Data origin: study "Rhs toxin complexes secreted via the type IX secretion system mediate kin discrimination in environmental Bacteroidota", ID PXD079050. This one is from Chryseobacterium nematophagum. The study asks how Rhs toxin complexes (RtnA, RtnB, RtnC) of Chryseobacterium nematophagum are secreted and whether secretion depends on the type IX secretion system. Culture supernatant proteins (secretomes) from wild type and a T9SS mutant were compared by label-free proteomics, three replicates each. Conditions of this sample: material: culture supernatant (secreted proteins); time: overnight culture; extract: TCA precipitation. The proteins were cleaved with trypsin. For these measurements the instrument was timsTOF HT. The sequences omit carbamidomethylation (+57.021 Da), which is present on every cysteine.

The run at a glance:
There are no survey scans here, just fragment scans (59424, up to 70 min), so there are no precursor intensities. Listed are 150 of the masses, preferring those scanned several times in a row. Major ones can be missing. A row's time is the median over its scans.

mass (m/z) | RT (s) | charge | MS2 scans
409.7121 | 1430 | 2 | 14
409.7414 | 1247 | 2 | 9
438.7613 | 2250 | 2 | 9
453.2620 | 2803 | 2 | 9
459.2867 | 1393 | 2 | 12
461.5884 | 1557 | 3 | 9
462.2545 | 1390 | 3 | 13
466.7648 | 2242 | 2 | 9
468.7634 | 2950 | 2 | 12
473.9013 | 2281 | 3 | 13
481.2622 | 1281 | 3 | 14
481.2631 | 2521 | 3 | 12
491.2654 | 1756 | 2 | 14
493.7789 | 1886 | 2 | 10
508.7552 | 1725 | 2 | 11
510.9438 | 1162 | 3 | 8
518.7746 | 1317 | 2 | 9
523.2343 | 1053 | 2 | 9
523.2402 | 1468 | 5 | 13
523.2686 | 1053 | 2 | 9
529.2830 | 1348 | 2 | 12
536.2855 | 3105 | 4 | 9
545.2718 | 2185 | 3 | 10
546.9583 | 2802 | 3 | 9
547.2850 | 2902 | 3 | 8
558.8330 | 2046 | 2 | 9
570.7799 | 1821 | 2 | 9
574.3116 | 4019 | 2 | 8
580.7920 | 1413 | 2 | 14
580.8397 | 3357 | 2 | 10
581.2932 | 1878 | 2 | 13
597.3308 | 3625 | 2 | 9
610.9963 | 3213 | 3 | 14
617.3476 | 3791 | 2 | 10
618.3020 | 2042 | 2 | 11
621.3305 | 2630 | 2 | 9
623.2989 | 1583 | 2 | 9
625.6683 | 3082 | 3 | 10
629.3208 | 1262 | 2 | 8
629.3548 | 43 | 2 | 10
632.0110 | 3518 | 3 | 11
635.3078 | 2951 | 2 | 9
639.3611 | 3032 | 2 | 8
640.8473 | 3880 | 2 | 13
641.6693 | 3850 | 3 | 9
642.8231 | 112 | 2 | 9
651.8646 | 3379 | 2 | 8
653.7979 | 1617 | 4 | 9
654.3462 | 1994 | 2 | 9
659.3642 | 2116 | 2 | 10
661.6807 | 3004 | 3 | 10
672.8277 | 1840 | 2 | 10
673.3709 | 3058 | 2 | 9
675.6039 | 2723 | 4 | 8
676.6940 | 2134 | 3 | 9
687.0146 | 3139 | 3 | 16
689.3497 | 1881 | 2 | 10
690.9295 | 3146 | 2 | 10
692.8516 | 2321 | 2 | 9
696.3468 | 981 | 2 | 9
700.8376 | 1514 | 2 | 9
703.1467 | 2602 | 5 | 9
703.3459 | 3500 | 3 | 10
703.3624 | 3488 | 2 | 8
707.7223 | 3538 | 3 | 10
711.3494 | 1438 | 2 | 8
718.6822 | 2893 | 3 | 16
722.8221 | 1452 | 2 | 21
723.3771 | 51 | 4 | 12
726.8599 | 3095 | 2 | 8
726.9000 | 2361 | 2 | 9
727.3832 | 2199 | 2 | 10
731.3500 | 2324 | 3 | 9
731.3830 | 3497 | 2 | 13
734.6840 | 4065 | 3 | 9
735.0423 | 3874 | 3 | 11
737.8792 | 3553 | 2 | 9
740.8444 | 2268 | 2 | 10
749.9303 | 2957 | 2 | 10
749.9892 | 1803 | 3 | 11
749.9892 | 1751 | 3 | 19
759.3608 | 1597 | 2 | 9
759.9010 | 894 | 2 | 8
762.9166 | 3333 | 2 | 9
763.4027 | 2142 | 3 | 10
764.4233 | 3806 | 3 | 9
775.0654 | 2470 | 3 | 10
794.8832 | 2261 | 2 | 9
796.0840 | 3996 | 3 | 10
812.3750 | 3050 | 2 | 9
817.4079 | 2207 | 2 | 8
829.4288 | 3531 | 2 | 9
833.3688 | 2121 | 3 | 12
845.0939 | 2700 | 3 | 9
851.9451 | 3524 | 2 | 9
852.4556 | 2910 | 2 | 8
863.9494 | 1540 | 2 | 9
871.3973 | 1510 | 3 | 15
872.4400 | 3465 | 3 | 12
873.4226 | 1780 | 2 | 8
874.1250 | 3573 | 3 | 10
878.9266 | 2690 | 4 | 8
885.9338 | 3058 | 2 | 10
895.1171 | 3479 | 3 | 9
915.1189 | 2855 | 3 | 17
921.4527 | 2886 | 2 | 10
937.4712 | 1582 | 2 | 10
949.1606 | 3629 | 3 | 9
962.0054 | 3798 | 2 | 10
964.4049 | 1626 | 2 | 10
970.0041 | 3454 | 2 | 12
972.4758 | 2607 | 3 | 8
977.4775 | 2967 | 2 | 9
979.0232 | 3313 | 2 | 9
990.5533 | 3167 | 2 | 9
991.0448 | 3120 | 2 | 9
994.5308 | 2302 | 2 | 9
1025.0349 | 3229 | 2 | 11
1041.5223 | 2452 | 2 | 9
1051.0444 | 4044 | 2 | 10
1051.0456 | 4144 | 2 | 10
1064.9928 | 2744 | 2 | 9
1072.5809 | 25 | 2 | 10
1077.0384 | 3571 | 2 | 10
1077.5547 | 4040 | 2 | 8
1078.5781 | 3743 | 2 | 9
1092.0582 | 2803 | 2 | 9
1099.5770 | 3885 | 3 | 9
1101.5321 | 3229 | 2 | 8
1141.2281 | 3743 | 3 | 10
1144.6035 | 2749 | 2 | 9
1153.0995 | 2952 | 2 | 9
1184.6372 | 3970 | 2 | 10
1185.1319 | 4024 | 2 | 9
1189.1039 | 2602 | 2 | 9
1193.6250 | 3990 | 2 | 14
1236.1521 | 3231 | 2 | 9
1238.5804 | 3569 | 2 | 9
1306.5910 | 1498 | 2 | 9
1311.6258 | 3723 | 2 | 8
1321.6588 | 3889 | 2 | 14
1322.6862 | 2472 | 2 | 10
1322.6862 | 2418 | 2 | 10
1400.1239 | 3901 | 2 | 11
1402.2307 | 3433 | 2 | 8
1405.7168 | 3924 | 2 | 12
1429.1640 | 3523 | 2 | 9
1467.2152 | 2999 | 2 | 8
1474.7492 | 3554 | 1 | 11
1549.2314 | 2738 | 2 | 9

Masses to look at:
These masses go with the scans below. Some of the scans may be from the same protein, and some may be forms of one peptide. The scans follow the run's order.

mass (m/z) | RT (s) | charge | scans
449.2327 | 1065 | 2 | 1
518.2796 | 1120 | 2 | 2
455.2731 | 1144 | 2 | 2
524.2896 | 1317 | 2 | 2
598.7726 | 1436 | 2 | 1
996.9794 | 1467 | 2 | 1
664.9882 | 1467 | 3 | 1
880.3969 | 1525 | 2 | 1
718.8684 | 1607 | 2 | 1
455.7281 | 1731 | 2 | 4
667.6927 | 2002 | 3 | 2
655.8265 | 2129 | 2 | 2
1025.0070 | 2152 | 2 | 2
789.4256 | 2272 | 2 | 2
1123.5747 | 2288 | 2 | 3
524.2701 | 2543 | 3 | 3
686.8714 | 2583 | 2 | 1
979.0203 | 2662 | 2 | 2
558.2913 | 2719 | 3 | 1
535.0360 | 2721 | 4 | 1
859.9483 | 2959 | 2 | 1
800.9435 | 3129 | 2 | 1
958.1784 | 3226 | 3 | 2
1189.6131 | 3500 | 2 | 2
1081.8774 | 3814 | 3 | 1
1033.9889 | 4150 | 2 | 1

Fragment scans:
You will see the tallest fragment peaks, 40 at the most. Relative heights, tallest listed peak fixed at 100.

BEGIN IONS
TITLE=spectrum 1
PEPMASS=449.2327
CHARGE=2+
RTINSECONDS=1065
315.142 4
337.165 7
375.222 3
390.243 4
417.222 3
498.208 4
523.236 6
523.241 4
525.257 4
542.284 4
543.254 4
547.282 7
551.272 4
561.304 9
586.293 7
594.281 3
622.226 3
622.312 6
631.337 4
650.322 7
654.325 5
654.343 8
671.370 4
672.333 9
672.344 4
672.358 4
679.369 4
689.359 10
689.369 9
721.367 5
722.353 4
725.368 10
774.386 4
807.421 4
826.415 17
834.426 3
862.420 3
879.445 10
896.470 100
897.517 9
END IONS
First choice: AHQWVEK [99%]
Fragment annotation: 337.165 [b3], 375.222 [y3], 523.241 [b4], 561.304 [y4], 622.312 [b5], 672.333 [y5-NH3], 689.359 [y5], 826.415 [y6]

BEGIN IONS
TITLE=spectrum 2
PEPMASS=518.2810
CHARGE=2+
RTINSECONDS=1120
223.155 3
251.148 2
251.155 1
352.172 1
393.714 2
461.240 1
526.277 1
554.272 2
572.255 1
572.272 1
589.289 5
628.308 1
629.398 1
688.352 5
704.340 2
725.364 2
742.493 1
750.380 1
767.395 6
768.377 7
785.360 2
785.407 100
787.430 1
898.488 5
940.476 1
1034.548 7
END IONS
First choice: HLPVGYHGR [99%]
Fragment annotation: 223.155 [a2], 251.148 [b2], 352.172 [y3-NH3], 554.272 [PVGYH internal], 572.255 [y5-NH3], 589.289 [y5], 688.352 [y6], 768.377 [y7-NH3], 785.407 [y7], 898.488 [y8]

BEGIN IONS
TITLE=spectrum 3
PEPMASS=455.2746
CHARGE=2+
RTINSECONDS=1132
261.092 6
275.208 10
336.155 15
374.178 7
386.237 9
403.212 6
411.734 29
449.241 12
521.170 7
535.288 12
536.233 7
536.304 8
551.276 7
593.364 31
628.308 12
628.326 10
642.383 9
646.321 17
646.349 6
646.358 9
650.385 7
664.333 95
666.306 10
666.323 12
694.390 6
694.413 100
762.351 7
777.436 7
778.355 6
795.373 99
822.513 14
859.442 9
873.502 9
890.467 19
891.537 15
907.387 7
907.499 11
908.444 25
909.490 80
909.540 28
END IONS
First choice: SKTAYIVK [98%]
Fragment annotation: 336.155 [TAY internal], 449.241 [TAYI internal], 551.276 [b5], 593.364 [y5], 646.358 [b6-H2O], 694.413 [y6], 822.513 [y7], 909.540 [precursor]

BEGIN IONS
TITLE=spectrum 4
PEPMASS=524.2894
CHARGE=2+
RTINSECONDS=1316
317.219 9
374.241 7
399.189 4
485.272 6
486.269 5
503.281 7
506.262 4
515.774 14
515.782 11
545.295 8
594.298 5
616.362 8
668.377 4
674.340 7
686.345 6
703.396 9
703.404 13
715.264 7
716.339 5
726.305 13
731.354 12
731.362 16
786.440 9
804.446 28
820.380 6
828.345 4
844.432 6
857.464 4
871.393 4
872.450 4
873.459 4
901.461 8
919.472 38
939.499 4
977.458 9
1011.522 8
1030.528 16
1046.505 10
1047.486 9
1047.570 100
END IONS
First choice: KDTSLEGLGK [99%]
Fragment annotation: 317.219 [y3], 374.241 [y4], 485.272 [y5-H2O], 503.281 [y5], 515.774 [precursor-NH3 2+], 545.295 [b5], 616.362 [y6], 674.340 [b6], 703.396 [y7], 731.354 [b7], 786.440 [y8-H2O], 804.446 [y8], 844.432 [b8], 901.461 [b9], 919.472 [y9], 1047.570 [precursor]

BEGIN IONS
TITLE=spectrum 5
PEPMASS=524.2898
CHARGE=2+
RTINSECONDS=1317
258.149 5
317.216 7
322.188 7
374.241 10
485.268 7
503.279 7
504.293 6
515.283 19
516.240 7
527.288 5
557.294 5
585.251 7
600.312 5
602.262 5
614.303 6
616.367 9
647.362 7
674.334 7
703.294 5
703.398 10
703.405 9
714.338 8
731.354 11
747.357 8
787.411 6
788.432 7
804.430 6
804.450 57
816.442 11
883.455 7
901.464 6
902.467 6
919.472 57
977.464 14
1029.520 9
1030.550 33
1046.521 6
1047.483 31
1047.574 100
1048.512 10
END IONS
The same precursor as scan 4 and at about the same time. Shared peaks include scan 4's b9, y3, y4, y5, y6, y7, y8 and y9.
First choice: KDTSLEGLGK [99%]
Fragment annotation: 317.216 [y3], 374.241 [y4], 485.268 [y5-H2O], 503.279 [y5], 515.283 [precursor-H2O 2+], 527.288 [b5-H2O], 616.367 [y6], 674.334 [b6], 703.398 [y7], 714.338 [b7-NH3], 731.354 [b7], 787.411 [y8-NH3], 804.450 [y8], 883.455 [b9-H2O], 901.464 [b9], 902.467 [b9 iso1], 919.472 [y9], 1047.574 [precursor]

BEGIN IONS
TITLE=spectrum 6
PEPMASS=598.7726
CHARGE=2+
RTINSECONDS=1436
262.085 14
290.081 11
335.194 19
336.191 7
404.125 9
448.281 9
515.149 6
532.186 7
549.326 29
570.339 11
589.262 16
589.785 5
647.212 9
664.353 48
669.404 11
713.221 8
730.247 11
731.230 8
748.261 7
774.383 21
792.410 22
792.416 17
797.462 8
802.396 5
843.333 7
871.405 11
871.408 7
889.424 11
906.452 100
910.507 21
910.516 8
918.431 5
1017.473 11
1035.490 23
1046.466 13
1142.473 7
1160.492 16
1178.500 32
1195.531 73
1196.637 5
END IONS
First choice: NTEMGESISTK [45%]
Fragment annotation: 335.194 [y3], 448.281 [y4], 664.353 [y6]

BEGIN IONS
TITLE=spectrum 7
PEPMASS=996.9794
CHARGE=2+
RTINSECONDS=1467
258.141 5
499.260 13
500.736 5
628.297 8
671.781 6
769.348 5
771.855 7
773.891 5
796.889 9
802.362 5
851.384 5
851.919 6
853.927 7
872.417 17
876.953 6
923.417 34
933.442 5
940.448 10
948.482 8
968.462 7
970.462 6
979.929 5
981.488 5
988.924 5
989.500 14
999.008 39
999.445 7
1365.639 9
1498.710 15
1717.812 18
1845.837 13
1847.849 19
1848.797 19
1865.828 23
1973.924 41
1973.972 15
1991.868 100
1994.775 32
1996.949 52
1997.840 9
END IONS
First choice: ITREEQDQFAFESHQK [90%]
Fragment annotation: 258.141 [y2-NH3], 499.260 [y4], 500.736 [b8 2+], 628.297 [y5], 851.384 [b14-NH3 2+], 872.417 [b7], 940.448 [y15 2+], 1365.639 [b11]

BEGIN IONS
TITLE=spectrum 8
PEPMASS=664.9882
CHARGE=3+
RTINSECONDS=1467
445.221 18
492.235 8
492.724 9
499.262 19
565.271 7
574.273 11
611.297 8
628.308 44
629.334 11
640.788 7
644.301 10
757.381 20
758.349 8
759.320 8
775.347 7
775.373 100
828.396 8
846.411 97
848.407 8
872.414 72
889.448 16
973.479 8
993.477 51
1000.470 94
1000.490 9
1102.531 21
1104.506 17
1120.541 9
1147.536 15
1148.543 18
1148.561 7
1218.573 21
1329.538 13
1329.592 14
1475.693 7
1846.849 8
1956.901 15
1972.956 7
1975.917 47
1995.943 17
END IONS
Same neutral mass as scan 7, at another charge and at about the same time. Recurring here: scan 7's b7, y4 and y5.
First choice: ITREEQDQFAFESHQK [99%]
Fragment annotation: 499.262 [y4], 565.271 [b9-H2O 2+], 574.273 [b9 2+], 628.308 [y5], 757.381 [b6], 758.349 [y6-NH3], 775.373 [y6], 828.396 [y7-H2O], 846.411 [y7], 872.414 [b7], 993.477 [y8], 1000.470 [b8], 1104.506 [y9-NH3], 1147.536 [b9], 1148.543 [b9 iso1], 1218.573 [b10], 1846.849 [b15]

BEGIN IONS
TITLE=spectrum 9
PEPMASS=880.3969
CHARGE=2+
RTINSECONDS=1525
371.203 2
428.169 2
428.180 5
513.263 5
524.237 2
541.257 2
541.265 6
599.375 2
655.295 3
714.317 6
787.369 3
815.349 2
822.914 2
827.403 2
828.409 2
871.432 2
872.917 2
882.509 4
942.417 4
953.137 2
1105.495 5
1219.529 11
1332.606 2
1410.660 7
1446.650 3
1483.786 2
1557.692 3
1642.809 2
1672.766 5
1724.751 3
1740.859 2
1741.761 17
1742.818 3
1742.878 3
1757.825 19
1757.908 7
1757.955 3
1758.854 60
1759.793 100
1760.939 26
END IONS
First choice: SPENINYDLNNDSHK [99%]
Fragment annotation: 371.203 [y3], 428.180 [b4], 513.263 [a5], 524.237 [b5-NH3], 541.265 [b5], 655.295 [b6], 714.317 [y6], 827.403 [y7], 942.417 [y8], 1105.495 [y9], 1219.529 [y10], 1332.606 [y11], 1446.650 [y12], 1557.692 [y13-H2O], 1672.766 [y14], 1759.793 [precursor]

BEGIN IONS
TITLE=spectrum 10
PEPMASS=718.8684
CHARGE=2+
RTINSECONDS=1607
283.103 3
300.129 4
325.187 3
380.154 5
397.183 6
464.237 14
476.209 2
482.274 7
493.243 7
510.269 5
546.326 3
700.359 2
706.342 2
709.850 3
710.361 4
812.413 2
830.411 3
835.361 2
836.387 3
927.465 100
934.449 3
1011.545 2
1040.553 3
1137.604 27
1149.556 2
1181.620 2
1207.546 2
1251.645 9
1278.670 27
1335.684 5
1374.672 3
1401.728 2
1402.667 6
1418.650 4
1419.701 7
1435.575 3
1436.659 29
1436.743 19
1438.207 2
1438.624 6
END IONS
First choice: GQNPIPLNNGQER [90%]
Fragment annotation: 283.103 [b3-NH3], 300.129 [b3], 325.187 [NPI internal], 380.154 [b4-NH3], 397.183 [b4], 464.237 [y8 2+], 482.274 [a5], 493.243 [b5-NH3], 510.269 [b5], 710.361 [precursor-NH3 2+], 830.411 [y7], 927.465 [y8], 1040.553 [y9], 1137.604 [y10], 1251.645 [y11]

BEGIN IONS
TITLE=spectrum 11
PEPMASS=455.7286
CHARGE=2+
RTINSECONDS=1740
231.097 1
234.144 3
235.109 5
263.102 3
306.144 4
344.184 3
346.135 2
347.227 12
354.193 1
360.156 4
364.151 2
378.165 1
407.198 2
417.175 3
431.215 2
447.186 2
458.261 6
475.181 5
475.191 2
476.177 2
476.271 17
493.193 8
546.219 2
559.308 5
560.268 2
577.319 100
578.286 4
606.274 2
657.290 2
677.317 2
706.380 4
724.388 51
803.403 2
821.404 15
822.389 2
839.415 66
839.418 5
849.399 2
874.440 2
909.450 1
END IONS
First choice: ADFTEISK [50%]; AFDTEISK [25%]
Fragment annotation, assuming the first: 231.097 [TE internal], 234.144 [y2], 235.109 [DF-CO internal], 263.102 [DF internal], 306.144 [a3], 344.184 [TEI internal], 347.227 [y3], 360.156 [FTE-H2O internal], 364.151 [DFT internal], 378.165 [FTE internal], 417.175 [b4-H2O], 431.215 [TEIS internal], 458.261 [y4-H2O], 476.271 [y4], 493.193 [DFTE internal], 546.219 [b5-H2O], 559.308 [y5-H2O], 577.319 [y5], 677.317 [b6], 706.380 [y6-H2O], 724.388 [y6], 821.404 [y7-H2O], 822.389 [y7-NH3], 839.415 [y7]

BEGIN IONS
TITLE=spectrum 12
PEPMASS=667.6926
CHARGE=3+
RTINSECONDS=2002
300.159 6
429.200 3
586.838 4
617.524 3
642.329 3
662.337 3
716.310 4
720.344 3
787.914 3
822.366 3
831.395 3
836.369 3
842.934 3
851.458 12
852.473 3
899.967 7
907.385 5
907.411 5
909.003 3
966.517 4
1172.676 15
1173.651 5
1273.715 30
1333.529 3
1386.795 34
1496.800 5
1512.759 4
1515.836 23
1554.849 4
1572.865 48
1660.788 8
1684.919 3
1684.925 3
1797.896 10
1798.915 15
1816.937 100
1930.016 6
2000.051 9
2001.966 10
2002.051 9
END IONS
First choice: ALDEGEITPSRLEESVKK [90%]
Fragment annotation: 300.159 [b3], 429.200 [b4], 586.838 [y10 2+], 851.458 [y15 2+], 899.967 [y16-H2O 2+], 1172.676 [y10], 1273.715 [y11], 1386.795 [y12], 1515.836 [y13], 1554.849 [y14-H2O], 1572.865 [y14], 1798.915 [y16-H2O], 1816.937 [y16], 1930.016 [y17]

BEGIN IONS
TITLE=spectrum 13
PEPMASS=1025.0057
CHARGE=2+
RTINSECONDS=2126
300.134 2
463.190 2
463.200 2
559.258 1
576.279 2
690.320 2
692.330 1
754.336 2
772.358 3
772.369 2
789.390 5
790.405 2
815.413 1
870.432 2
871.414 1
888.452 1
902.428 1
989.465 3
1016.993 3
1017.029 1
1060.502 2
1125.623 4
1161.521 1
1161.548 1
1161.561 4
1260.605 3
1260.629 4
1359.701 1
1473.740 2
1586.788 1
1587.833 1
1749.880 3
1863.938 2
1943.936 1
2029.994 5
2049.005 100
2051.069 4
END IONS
First choice: NANYLNVVTASSHDSSTLR [99%]
Fragment annotation: 300.134 [b3], 463.190 [b4], 559.258 [b5-NH3], 576.279 [b5], 690.320 [b6], 772.358 [b7-NH3], 789.390 [b7], 815.413 [y7], 870.432 [b8-H2O], 871.414 [b8-NH3], 888.452 [b8], 902.428 [y8], 989.465 [y9], 1060.502 [y10], 1161.548 [y11], 1260.629 [y12], 1359.701 [y13], 1473.740 [y14], 1586.788 [y15], 1749.880 [y16], 1863.938 [y17], 2049.005 [precursor]

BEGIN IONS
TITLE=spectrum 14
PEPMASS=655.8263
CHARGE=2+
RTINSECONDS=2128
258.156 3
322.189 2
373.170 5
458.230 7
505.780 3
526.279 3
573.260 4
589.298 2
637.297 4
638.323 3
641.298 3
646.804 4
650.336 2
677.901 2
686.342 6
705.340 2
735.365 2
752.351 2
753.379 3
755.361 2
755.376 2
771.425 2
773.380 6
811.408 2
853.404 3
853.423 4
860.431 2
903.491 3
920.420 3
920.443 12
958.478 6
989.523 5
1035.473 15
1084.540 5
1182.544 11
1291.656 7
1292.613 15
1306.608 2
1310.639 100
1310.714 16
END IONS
First choice: KFDFSIDEGPR [99%]
Fragment annotation: 258.156 [b2-H2O], 458.230 [y4], 573.260 [y5], 686.342 [y6], 755.361 [y7-H2O], 773.380 [y7], 853.404 [b7], 920.443 [y8], 1035.473 [y9], 1182.544 [y10], 1310.639 [precursor]

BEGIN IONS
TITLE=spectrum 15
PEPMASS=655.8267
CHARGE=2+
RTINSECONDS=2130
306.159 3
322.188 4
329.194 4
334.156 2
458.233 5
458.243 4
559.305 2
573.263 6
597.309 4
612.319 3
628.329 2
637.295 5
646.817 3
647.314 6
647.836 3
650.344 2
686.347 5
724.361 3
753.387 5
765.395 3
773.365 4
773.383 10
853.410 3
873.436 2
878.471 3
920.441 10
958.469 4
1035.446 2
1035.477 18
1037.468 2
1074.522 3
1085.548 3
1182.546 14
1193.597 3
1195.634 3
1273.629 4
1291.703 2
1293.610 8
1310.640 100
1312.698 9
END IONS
The same precursor as scan 14 and at about the same time. The peaks in common include scan 14's b7, y4, y5, y6, y7, y8, y9 and y10.
First choice: KFDFSIDEGPR [99%]
Fragment annotation: 329.194 [y3], 458.233 [y4], 573.263 [y5], 646.817 [precursor-H2O 2+], 647.314 [precursor-NH3 2+], 686.347 [y6], 773.383 [y7], 853.410 [b7], 920.441 [y8], 1035.477 [y9], 1182.546 [y10], 1310.640 [precursor]

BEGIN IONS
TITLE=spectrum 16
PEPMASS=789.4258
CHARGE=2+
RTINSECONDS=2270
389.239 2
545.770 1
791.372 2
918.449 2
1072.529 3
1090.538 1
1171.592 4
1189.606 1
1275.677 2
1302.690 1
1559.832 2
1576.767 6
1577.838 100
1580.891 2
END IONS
First choice: FTRPDVMAATVIEK [90%]
Fragment annotation: 389.239 [y3], 545.770 [b10 2+], 918.449 [b8], 1072.529 [b10-H2O], 1090.538 [b10], 1171.592 [b11-H2O], 1189.606 [b11], 1302.690 [b12], 1577.838 [precursor]

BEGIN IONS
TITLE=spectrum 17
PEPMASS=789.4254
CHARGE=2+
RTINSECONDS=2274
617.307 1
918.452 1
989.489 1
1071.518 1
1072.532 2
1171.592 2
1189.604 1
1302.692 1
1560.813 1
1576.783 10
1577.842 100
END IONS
The same precursor as scan 16 and at about the same time. The peaks in common include scan 16's b8, b11 and b12.
First choice: FTRPDVMAATVIEK [90%]
Fragment annotation: 617.307 [b5], 918.452 [b8], 989.489 [b9], 1072.532 [b10-H2O], 1171.592 [b11-H2O], 1189.604 [b11], 1302.692 [b12], 1577.842 [precursor]

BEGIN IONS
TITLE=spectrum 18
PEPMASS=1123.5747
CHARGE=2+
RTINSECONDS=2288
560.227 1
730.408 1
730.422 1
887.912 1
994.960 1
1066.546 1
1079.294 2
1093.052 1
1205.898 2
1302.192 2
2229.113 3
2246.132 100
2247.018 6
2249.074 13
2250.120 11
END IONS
First choice: TSSDWTALSGDGPLKPSQATVK [60%]
Fragment annotation: 730.408 [y7], 2246.132 [precursor]

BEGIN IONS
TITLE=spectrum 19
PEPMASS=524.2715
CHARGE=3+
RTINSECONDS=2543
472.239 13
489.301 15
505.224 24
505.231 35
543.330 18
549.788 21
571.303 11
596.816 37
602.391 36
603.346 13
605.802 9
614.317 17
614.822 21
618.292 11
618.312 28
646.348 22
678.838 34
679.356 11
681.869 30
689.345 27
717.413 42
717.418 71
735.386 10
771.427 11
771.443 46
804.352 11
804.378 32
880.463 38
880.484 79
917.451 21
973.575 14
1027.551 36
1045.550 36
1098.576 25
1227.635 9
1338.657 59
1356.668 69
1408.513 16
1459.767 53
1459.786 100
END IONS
First choice: TIEEAFYDLDKVK [99%]
Fragment annotation: 472.239 [DLDK internal], 489.301 [y4], 549.788 [y9 2+], 602.391 [y5], 605.802 [y10-NH3 2+], 614.317 [y10 2+], 614.822 [y10 2+ iso1], 678.838 [y11 2+], 717.413 [y6], 735.386 [y12 2+], 880.484 [y7], 1027.551 [y8], 1098.576 [y9], 1227.635 [y10], 1338.657 [y11-H2O], 1356.668 [y11]

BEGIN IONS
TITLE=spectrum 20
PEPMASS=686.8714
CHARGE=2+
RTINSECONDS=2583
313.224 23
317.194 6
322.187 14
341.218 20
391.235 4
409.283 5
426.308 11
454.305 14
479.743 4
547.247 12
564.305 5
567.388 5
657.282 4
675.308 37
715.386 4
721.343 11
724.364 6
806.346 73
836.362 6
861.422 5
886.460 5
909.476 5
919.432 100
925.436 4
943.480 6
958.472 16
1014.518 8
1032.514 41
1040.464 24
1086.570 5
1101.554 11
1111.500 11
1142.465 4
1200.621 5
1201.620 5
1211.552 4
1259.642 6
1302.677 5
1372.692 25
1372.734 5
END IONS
First choice: IGGLILMQDDAAR [99%]
Fragment annotation: 313.224 [a4], 317.194 [y3], 341.218 [b4], 426.308 [a5], 454.305 [b5], 547.247 [y5], 564.305 [y10-H2O 2+], 567.388 [b6], 675.308 [y6], 806.346 [y7], 919.432 [y8], 1032.514 [y9], 1259.642 [y12], 1372.734 [precursor]

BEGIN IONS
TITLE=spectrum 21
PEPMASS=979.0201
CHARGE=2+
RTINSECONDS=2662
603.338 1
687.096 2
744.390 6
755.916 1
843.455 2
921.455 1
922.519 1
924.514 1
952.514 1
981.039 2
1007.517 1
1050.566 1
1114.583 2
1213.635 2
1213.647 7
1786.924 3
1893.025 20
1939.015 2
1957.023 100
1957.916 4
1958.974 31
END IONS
First choice: GIGGVM(ox)VAHLYVPNLESGK [60%]
Fragment annotation: 744.390 [y7], 843.455 [y8], 1114.583 [b11], 1213.635 [b12], 1786.924 [y17], 1957.023 [precursor]

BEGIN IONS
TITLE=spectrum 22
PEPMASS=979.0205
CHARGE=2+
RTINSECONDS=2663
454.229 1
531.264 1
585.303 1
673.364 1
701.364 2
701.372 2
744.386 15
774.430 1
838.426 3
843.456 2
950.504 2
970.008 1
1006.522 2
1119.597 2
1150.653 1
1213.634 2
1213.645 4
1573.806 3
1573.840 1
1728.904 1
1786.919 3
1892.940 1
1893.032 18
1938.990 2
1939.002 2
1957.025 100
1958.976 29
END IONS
First choice: GIGGVM(ox)VAHLYVPNLESGK [99%]
Fragment annotation: 531.264 [b6], 701.364 [b8], 744.386 [y7], 774.430 [b9-CH4SO], 838.426 [b9], 843.456 [y8], 950.504 [y18 2+], 970.008 [precursor-H2O 2+], 1006.522 [y9], 1119.597 [y10], 1213.645 [b12], 1573.806 [y14], 1786.919 [y17], 1957.025 [precursor]

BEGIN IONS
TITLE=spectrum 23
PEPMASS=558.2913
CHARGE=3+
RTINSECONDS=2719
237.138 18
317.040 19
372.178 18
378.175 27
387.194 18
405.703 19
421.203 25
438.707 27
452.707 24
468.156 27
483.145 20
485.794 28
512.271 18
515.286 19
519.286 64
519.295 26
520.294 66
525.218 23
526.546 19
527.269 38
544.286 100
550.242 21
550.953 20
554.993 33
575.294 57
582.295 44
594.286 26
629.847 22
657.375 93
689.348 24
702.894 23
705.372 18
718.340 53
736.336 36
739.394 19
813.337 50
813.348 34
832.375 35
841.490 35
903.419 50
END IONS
First choice: MFRDPANALLPNWK [90%]
Fragment annotation: 527.269 [y4-NH3], 544.286 [y4], 550.242 [b4], 657.375 [y5], 718.340 [b6], 832.375 [b7], 841.490 [y7], 903.419 [b8]

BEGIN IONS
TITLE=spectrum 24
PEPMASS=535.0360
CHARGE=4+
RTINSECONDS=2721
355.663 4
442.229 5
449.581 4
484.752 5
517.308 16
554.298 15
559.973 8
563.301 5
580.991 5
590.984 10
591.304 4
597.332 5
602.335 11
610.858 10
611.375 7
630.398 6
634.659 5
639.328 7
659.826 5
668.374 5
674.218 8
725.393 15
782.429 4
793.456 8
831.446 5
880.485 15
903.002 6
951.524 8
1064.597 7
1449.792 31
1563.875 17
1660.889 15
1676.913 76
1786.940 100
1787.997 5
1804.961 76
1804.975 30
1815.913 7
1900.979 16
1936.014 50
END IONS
First choice: no peptide assigned

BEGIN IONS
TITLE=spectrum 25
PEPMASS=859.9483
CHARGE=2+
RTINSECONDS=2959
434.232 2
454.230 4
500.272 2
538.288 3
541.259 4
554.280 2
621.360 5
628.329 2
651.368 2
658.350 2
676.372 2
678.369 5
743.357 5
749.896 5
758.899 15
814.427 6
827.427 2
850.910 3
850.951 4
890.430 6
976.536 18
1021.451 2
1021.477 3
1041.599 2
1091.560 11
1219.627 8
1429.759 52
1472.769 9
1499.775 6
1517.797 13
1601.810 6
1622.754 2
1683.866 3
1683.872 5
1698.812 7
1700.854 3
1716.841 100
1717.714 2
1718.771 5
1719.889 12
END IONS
First choice: TTSPIQDPEVLDYLK [99%]
Fragment annotation: 454.230 [PIQD internal], 500.272 [b5], 538.288 [y4], 554.280 [PEVLD internal], 628.329 [b6], 651.368 [y5], 743.357 [b7], 749.896 [y13-H2O 2+], 758.899 [y13 2+], 976.536 [y8], 1091.560 [y9], 1219.627 [y10], 1429.759 [y12], 1499.775 [y13-NH3]

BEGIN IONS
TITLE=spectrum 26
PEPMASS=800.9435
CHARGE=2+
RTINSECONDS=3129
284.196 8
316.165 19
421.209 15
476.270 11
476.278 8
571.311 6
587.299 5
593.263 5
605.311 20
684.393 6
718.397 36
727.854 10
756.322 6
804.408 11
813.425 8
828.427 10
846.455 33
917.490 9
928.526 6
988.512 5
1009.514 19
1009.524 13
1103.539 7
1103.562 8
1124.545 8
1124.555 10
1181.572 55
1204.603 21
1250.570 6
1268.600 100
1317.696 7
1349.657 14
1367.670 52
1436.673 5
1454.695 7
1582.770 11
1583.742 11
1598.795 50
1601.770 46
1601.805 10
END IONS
First choice: GLIITDALNMGAVANK [90%]
Fragment annotation: 284.196 [b3], 684.393 [b7], 804.408 [y8], 917.490 [y9], 988.512 [y10], 1103.562 [y11], 1204.603 [y12], 1317.696 [y13]

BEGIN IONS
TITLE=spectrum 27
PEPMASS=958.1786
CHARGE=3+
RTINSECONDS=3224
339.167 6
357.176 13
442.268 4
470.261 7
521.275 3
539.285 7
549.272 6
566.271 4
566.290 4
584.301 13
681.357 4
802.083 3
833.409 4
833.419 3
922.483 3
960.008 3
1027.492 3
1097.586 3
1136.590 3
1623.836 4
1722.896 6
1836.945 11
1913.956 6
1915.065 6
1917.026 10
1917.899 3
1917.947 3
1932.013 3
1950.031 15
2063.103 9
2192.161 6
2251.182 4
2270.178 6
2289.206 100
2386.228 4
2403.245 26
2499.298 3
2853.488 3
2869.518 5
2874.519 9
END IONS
First choice: ELNLNPEILNVNGGAIALGHPLGCTGTK [90%]
Fragment annotation: 339.167 [b3-H2O], 357.176 [b3], 442.268 [a4], 470.261 [b4], 566.290 [b5-H2O], 584.301 [b5], 681.357 [b6], 833.419 [y8], 1027.492 [y10], 1136.590 [y23-NH3 2+], 1623.836 [y17], 1722.896 [y18], 1836.945 [y19], 1932.013 [y20-H2O], 1950.031 [y20], 2063.103 [y21], 2192.161 [y22], 2289.206 [y23], 2386.228 [y24-NH3], 2403.245 [y24], 2499.298 [y25-NH3]

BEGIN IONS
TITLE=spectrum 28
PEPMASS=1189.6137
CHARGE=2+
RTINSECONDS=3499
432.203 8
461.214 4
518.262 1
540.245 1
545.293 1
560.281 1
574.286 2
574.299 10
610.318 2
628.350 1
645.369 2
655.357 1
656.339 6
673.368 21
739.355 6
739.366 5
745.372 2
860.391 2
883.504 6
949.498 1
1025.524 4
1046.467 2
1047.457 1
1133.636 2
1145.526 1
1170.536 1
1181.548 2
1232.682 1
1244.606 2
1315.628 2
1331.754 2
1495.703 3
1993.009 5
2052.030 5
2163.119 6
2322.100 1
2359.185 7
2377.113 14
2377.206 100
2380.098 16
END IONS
First choice: FANQIVPIPVEYNFLDENQK [90%]
Fragment annotation: 461.214 [b4], 518.262 [y4], 574.299 [b5], 645.369 [a6], 655.357 [b6-H2O], 656.339 [b6-NH3], 673.368 [b6], 739.355 [y12-H2O 2+], 883.504 [b8], 1170.536 [y9], 1495.703 [y12]

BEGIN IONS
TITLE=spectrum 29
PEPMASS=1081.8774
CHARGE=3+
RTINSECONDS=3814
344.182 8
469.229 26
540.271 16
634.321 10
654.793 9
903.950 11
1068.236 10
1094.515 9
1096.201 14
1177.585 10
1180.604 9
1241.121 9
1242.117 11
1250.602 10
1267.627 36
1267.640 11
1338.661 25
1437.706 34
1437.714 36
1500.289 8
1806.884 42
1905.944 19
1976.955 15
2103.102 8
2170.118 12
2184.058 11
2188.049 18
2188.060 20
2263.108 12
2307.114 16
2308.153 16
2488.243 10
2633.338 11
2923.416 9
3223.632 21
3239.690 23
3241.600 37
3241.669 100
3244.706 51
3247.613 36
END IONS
First choice: LLPLSDNQMYYVPLEEAPYQTFANELGK [60%]
Fragment annotation: 469.229 [PLEE internal], 634.321 [y11 2+], 903.950 [y16 2+], 1250.602 [y11-NH3], 1267.627 [y11], 1338.661 [b11], 1437.706 [b12], 1806.884 [y16], 1905.944 [b16], 1976.955 [b17]

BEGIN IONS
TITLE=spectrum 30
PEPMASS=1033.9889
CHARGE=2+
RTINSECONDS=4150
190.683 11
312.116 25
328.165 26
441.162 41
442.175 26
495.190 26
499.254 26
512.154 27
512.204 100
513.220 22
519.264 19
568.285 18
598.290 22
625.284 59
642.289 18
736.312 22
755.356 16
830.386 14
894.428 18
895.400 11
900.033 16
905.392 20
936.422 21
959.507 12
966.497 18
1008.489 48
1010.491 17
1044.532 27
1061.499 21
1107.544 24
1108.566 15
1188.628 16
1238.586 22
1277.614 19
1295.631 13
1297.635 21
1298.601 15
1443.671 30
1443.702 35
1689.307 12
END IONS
First choice: (pyro)-QAEEAIFGMVIFNDWSAR [99%]
Fragment annotation: 312.116 [b3], 441.162 [b4], 512.204 [b5], 519.264 [y4], 625.284 [b6], 895.400 [y7], 1008.489 [y8], 1107.544 [y9], 1238.586 [y10], 1277.614 [y11-H2O], 1295.631 [y11]

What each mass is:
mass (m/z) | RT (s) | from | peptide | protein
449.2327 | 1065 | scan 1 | AHQWVEK | beta-N-acetylhexosaminidase (A0A3M7LEE3)
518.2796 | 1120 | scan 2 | HLPVGYHGR | fahA
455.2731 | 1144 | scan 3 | SKTAYIVK | acetyl-CoA C-acyltransferase (A0A3M7LB88)
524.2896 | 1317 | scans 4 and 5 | KDTSLEGLGK | acetyl-CoA C-acyltransferase (A0A3M7LB88)
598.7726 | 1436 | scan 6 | NTEMGESISTK (only a guess) | fahA, if the peptide is right
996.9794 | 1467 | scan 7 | ITREEQDQFAFESHQK | acetyl-CoA C-acyltransferase (A0A3M7LB88)
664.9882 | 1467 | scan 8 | ITREEQDQFAFESHQK | acetyl-CoA C-acyltransferase (A0A3M7LB88)
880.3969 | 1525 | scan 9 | SPENINYDLNNDSHK | beta-N-acetylhexosaminidase (A0A3M7LEE3)
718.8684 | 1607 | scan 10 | GQNPIPLNNGQER | fahA
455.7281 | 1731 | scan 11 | ADFTEISK (only a guess) | -
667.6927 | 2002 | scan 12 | ALDEGEITPSRLEESVKK | beta-N-acetylhexosaminidase (A0A3M7LEE3)
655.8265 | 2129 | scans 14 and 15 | KFDFSIDEGPR | acetyl-CoA C-acyltransferase (A0A3M7LB88)
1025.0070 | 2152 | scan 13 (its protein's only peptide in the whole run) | NANYLNVVTASSHDSSTLR | 4-alpha-glucanotransferase (A0A3M7LED3) (rests on one peptide)
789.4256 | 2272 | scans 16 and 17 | FTRPDVMAATVIEK | acetyl-CoA C-acyltransferase (A0A3M7LB88)
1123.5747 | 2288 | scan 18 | TSSDWTALSGDGPLKPSQATVK (uncertain) | GEVED domain-containing protein (A0A3M7LAN5), if the peptide is right
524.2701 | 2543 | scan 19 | TIEEAFYDLDKVK | fahA
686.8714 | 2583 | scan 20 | IGGLILMQDDAAR | beta-N-acetylhexosaminidase (A0A3M7LEE3)
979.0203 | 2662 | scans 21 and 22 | GIGGVM(ox)VAHLYVPNLESGK | beta-N-acetylhexosaminidase (A0A3M7LEE3)
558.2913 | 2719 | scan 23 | MFRDPANALLPNWK | fahA
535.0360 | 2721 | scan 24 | unknown | -
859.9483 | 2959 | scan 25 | TTSPIQDPEVLDYLK | fahA
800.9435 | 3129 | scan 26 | GLIITDALNMGAVANK | beta-N-acetylhexosaminidase (A0A3M7LEE3)
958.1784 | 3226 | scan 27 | ELNLNPEILNVNGGAIALGHPLGCTGTK | acetyl-CoA C-acyltransferase (A0A3M7LB88)
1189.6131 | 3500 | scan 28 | FANQIVPIPVEYNFLDENQK | acetyl-CoA C-acyltransferase (A0A3M7LB88)
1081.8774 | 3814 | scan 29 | LLPLSDNQMYYVPLEEAPYQTFANELGK (uncertain) | beta-N-acetylhexosaminidase (A0A3M7LEE3), if the peptide is right
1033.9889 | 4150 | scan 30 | (pyro)-QAEEAIFGMVIFNDWSAR | fahA

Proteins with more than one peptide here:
- Scans 1, 9, 12, 20, 22 and 26: 6 peptides of beta-N-acetylhexosaminidase (D1632_04390, A0A3M7LEE3). These scans cover residues 36-42, 82-94, 254-272, 295-310, 344-361 and 378-392 of its 578 residues. Scans 21 and 29 may belong here too.
- Scans 2, 10, 19, 23, 25 and 30: 6 peptides of fumarylacetoacetase (fahA, A0A3M7LA29). These scans cover residues 102-114, 140-162, 220-237, 274-288 and 368-380 of its 415 residues. Scan 6 may belong here too.
- Scans 3, 4, 5, 7, 8, 14, 15, 16, 17, 27 and 28: 7 peptides of acetyl-CoA C-acyltransferase (D1632_10435, A0A3M7LB88). These scans cover residues 2-9, 25-38, 162-177, 187-206, 211-231 and 330-357 of its 393 residues.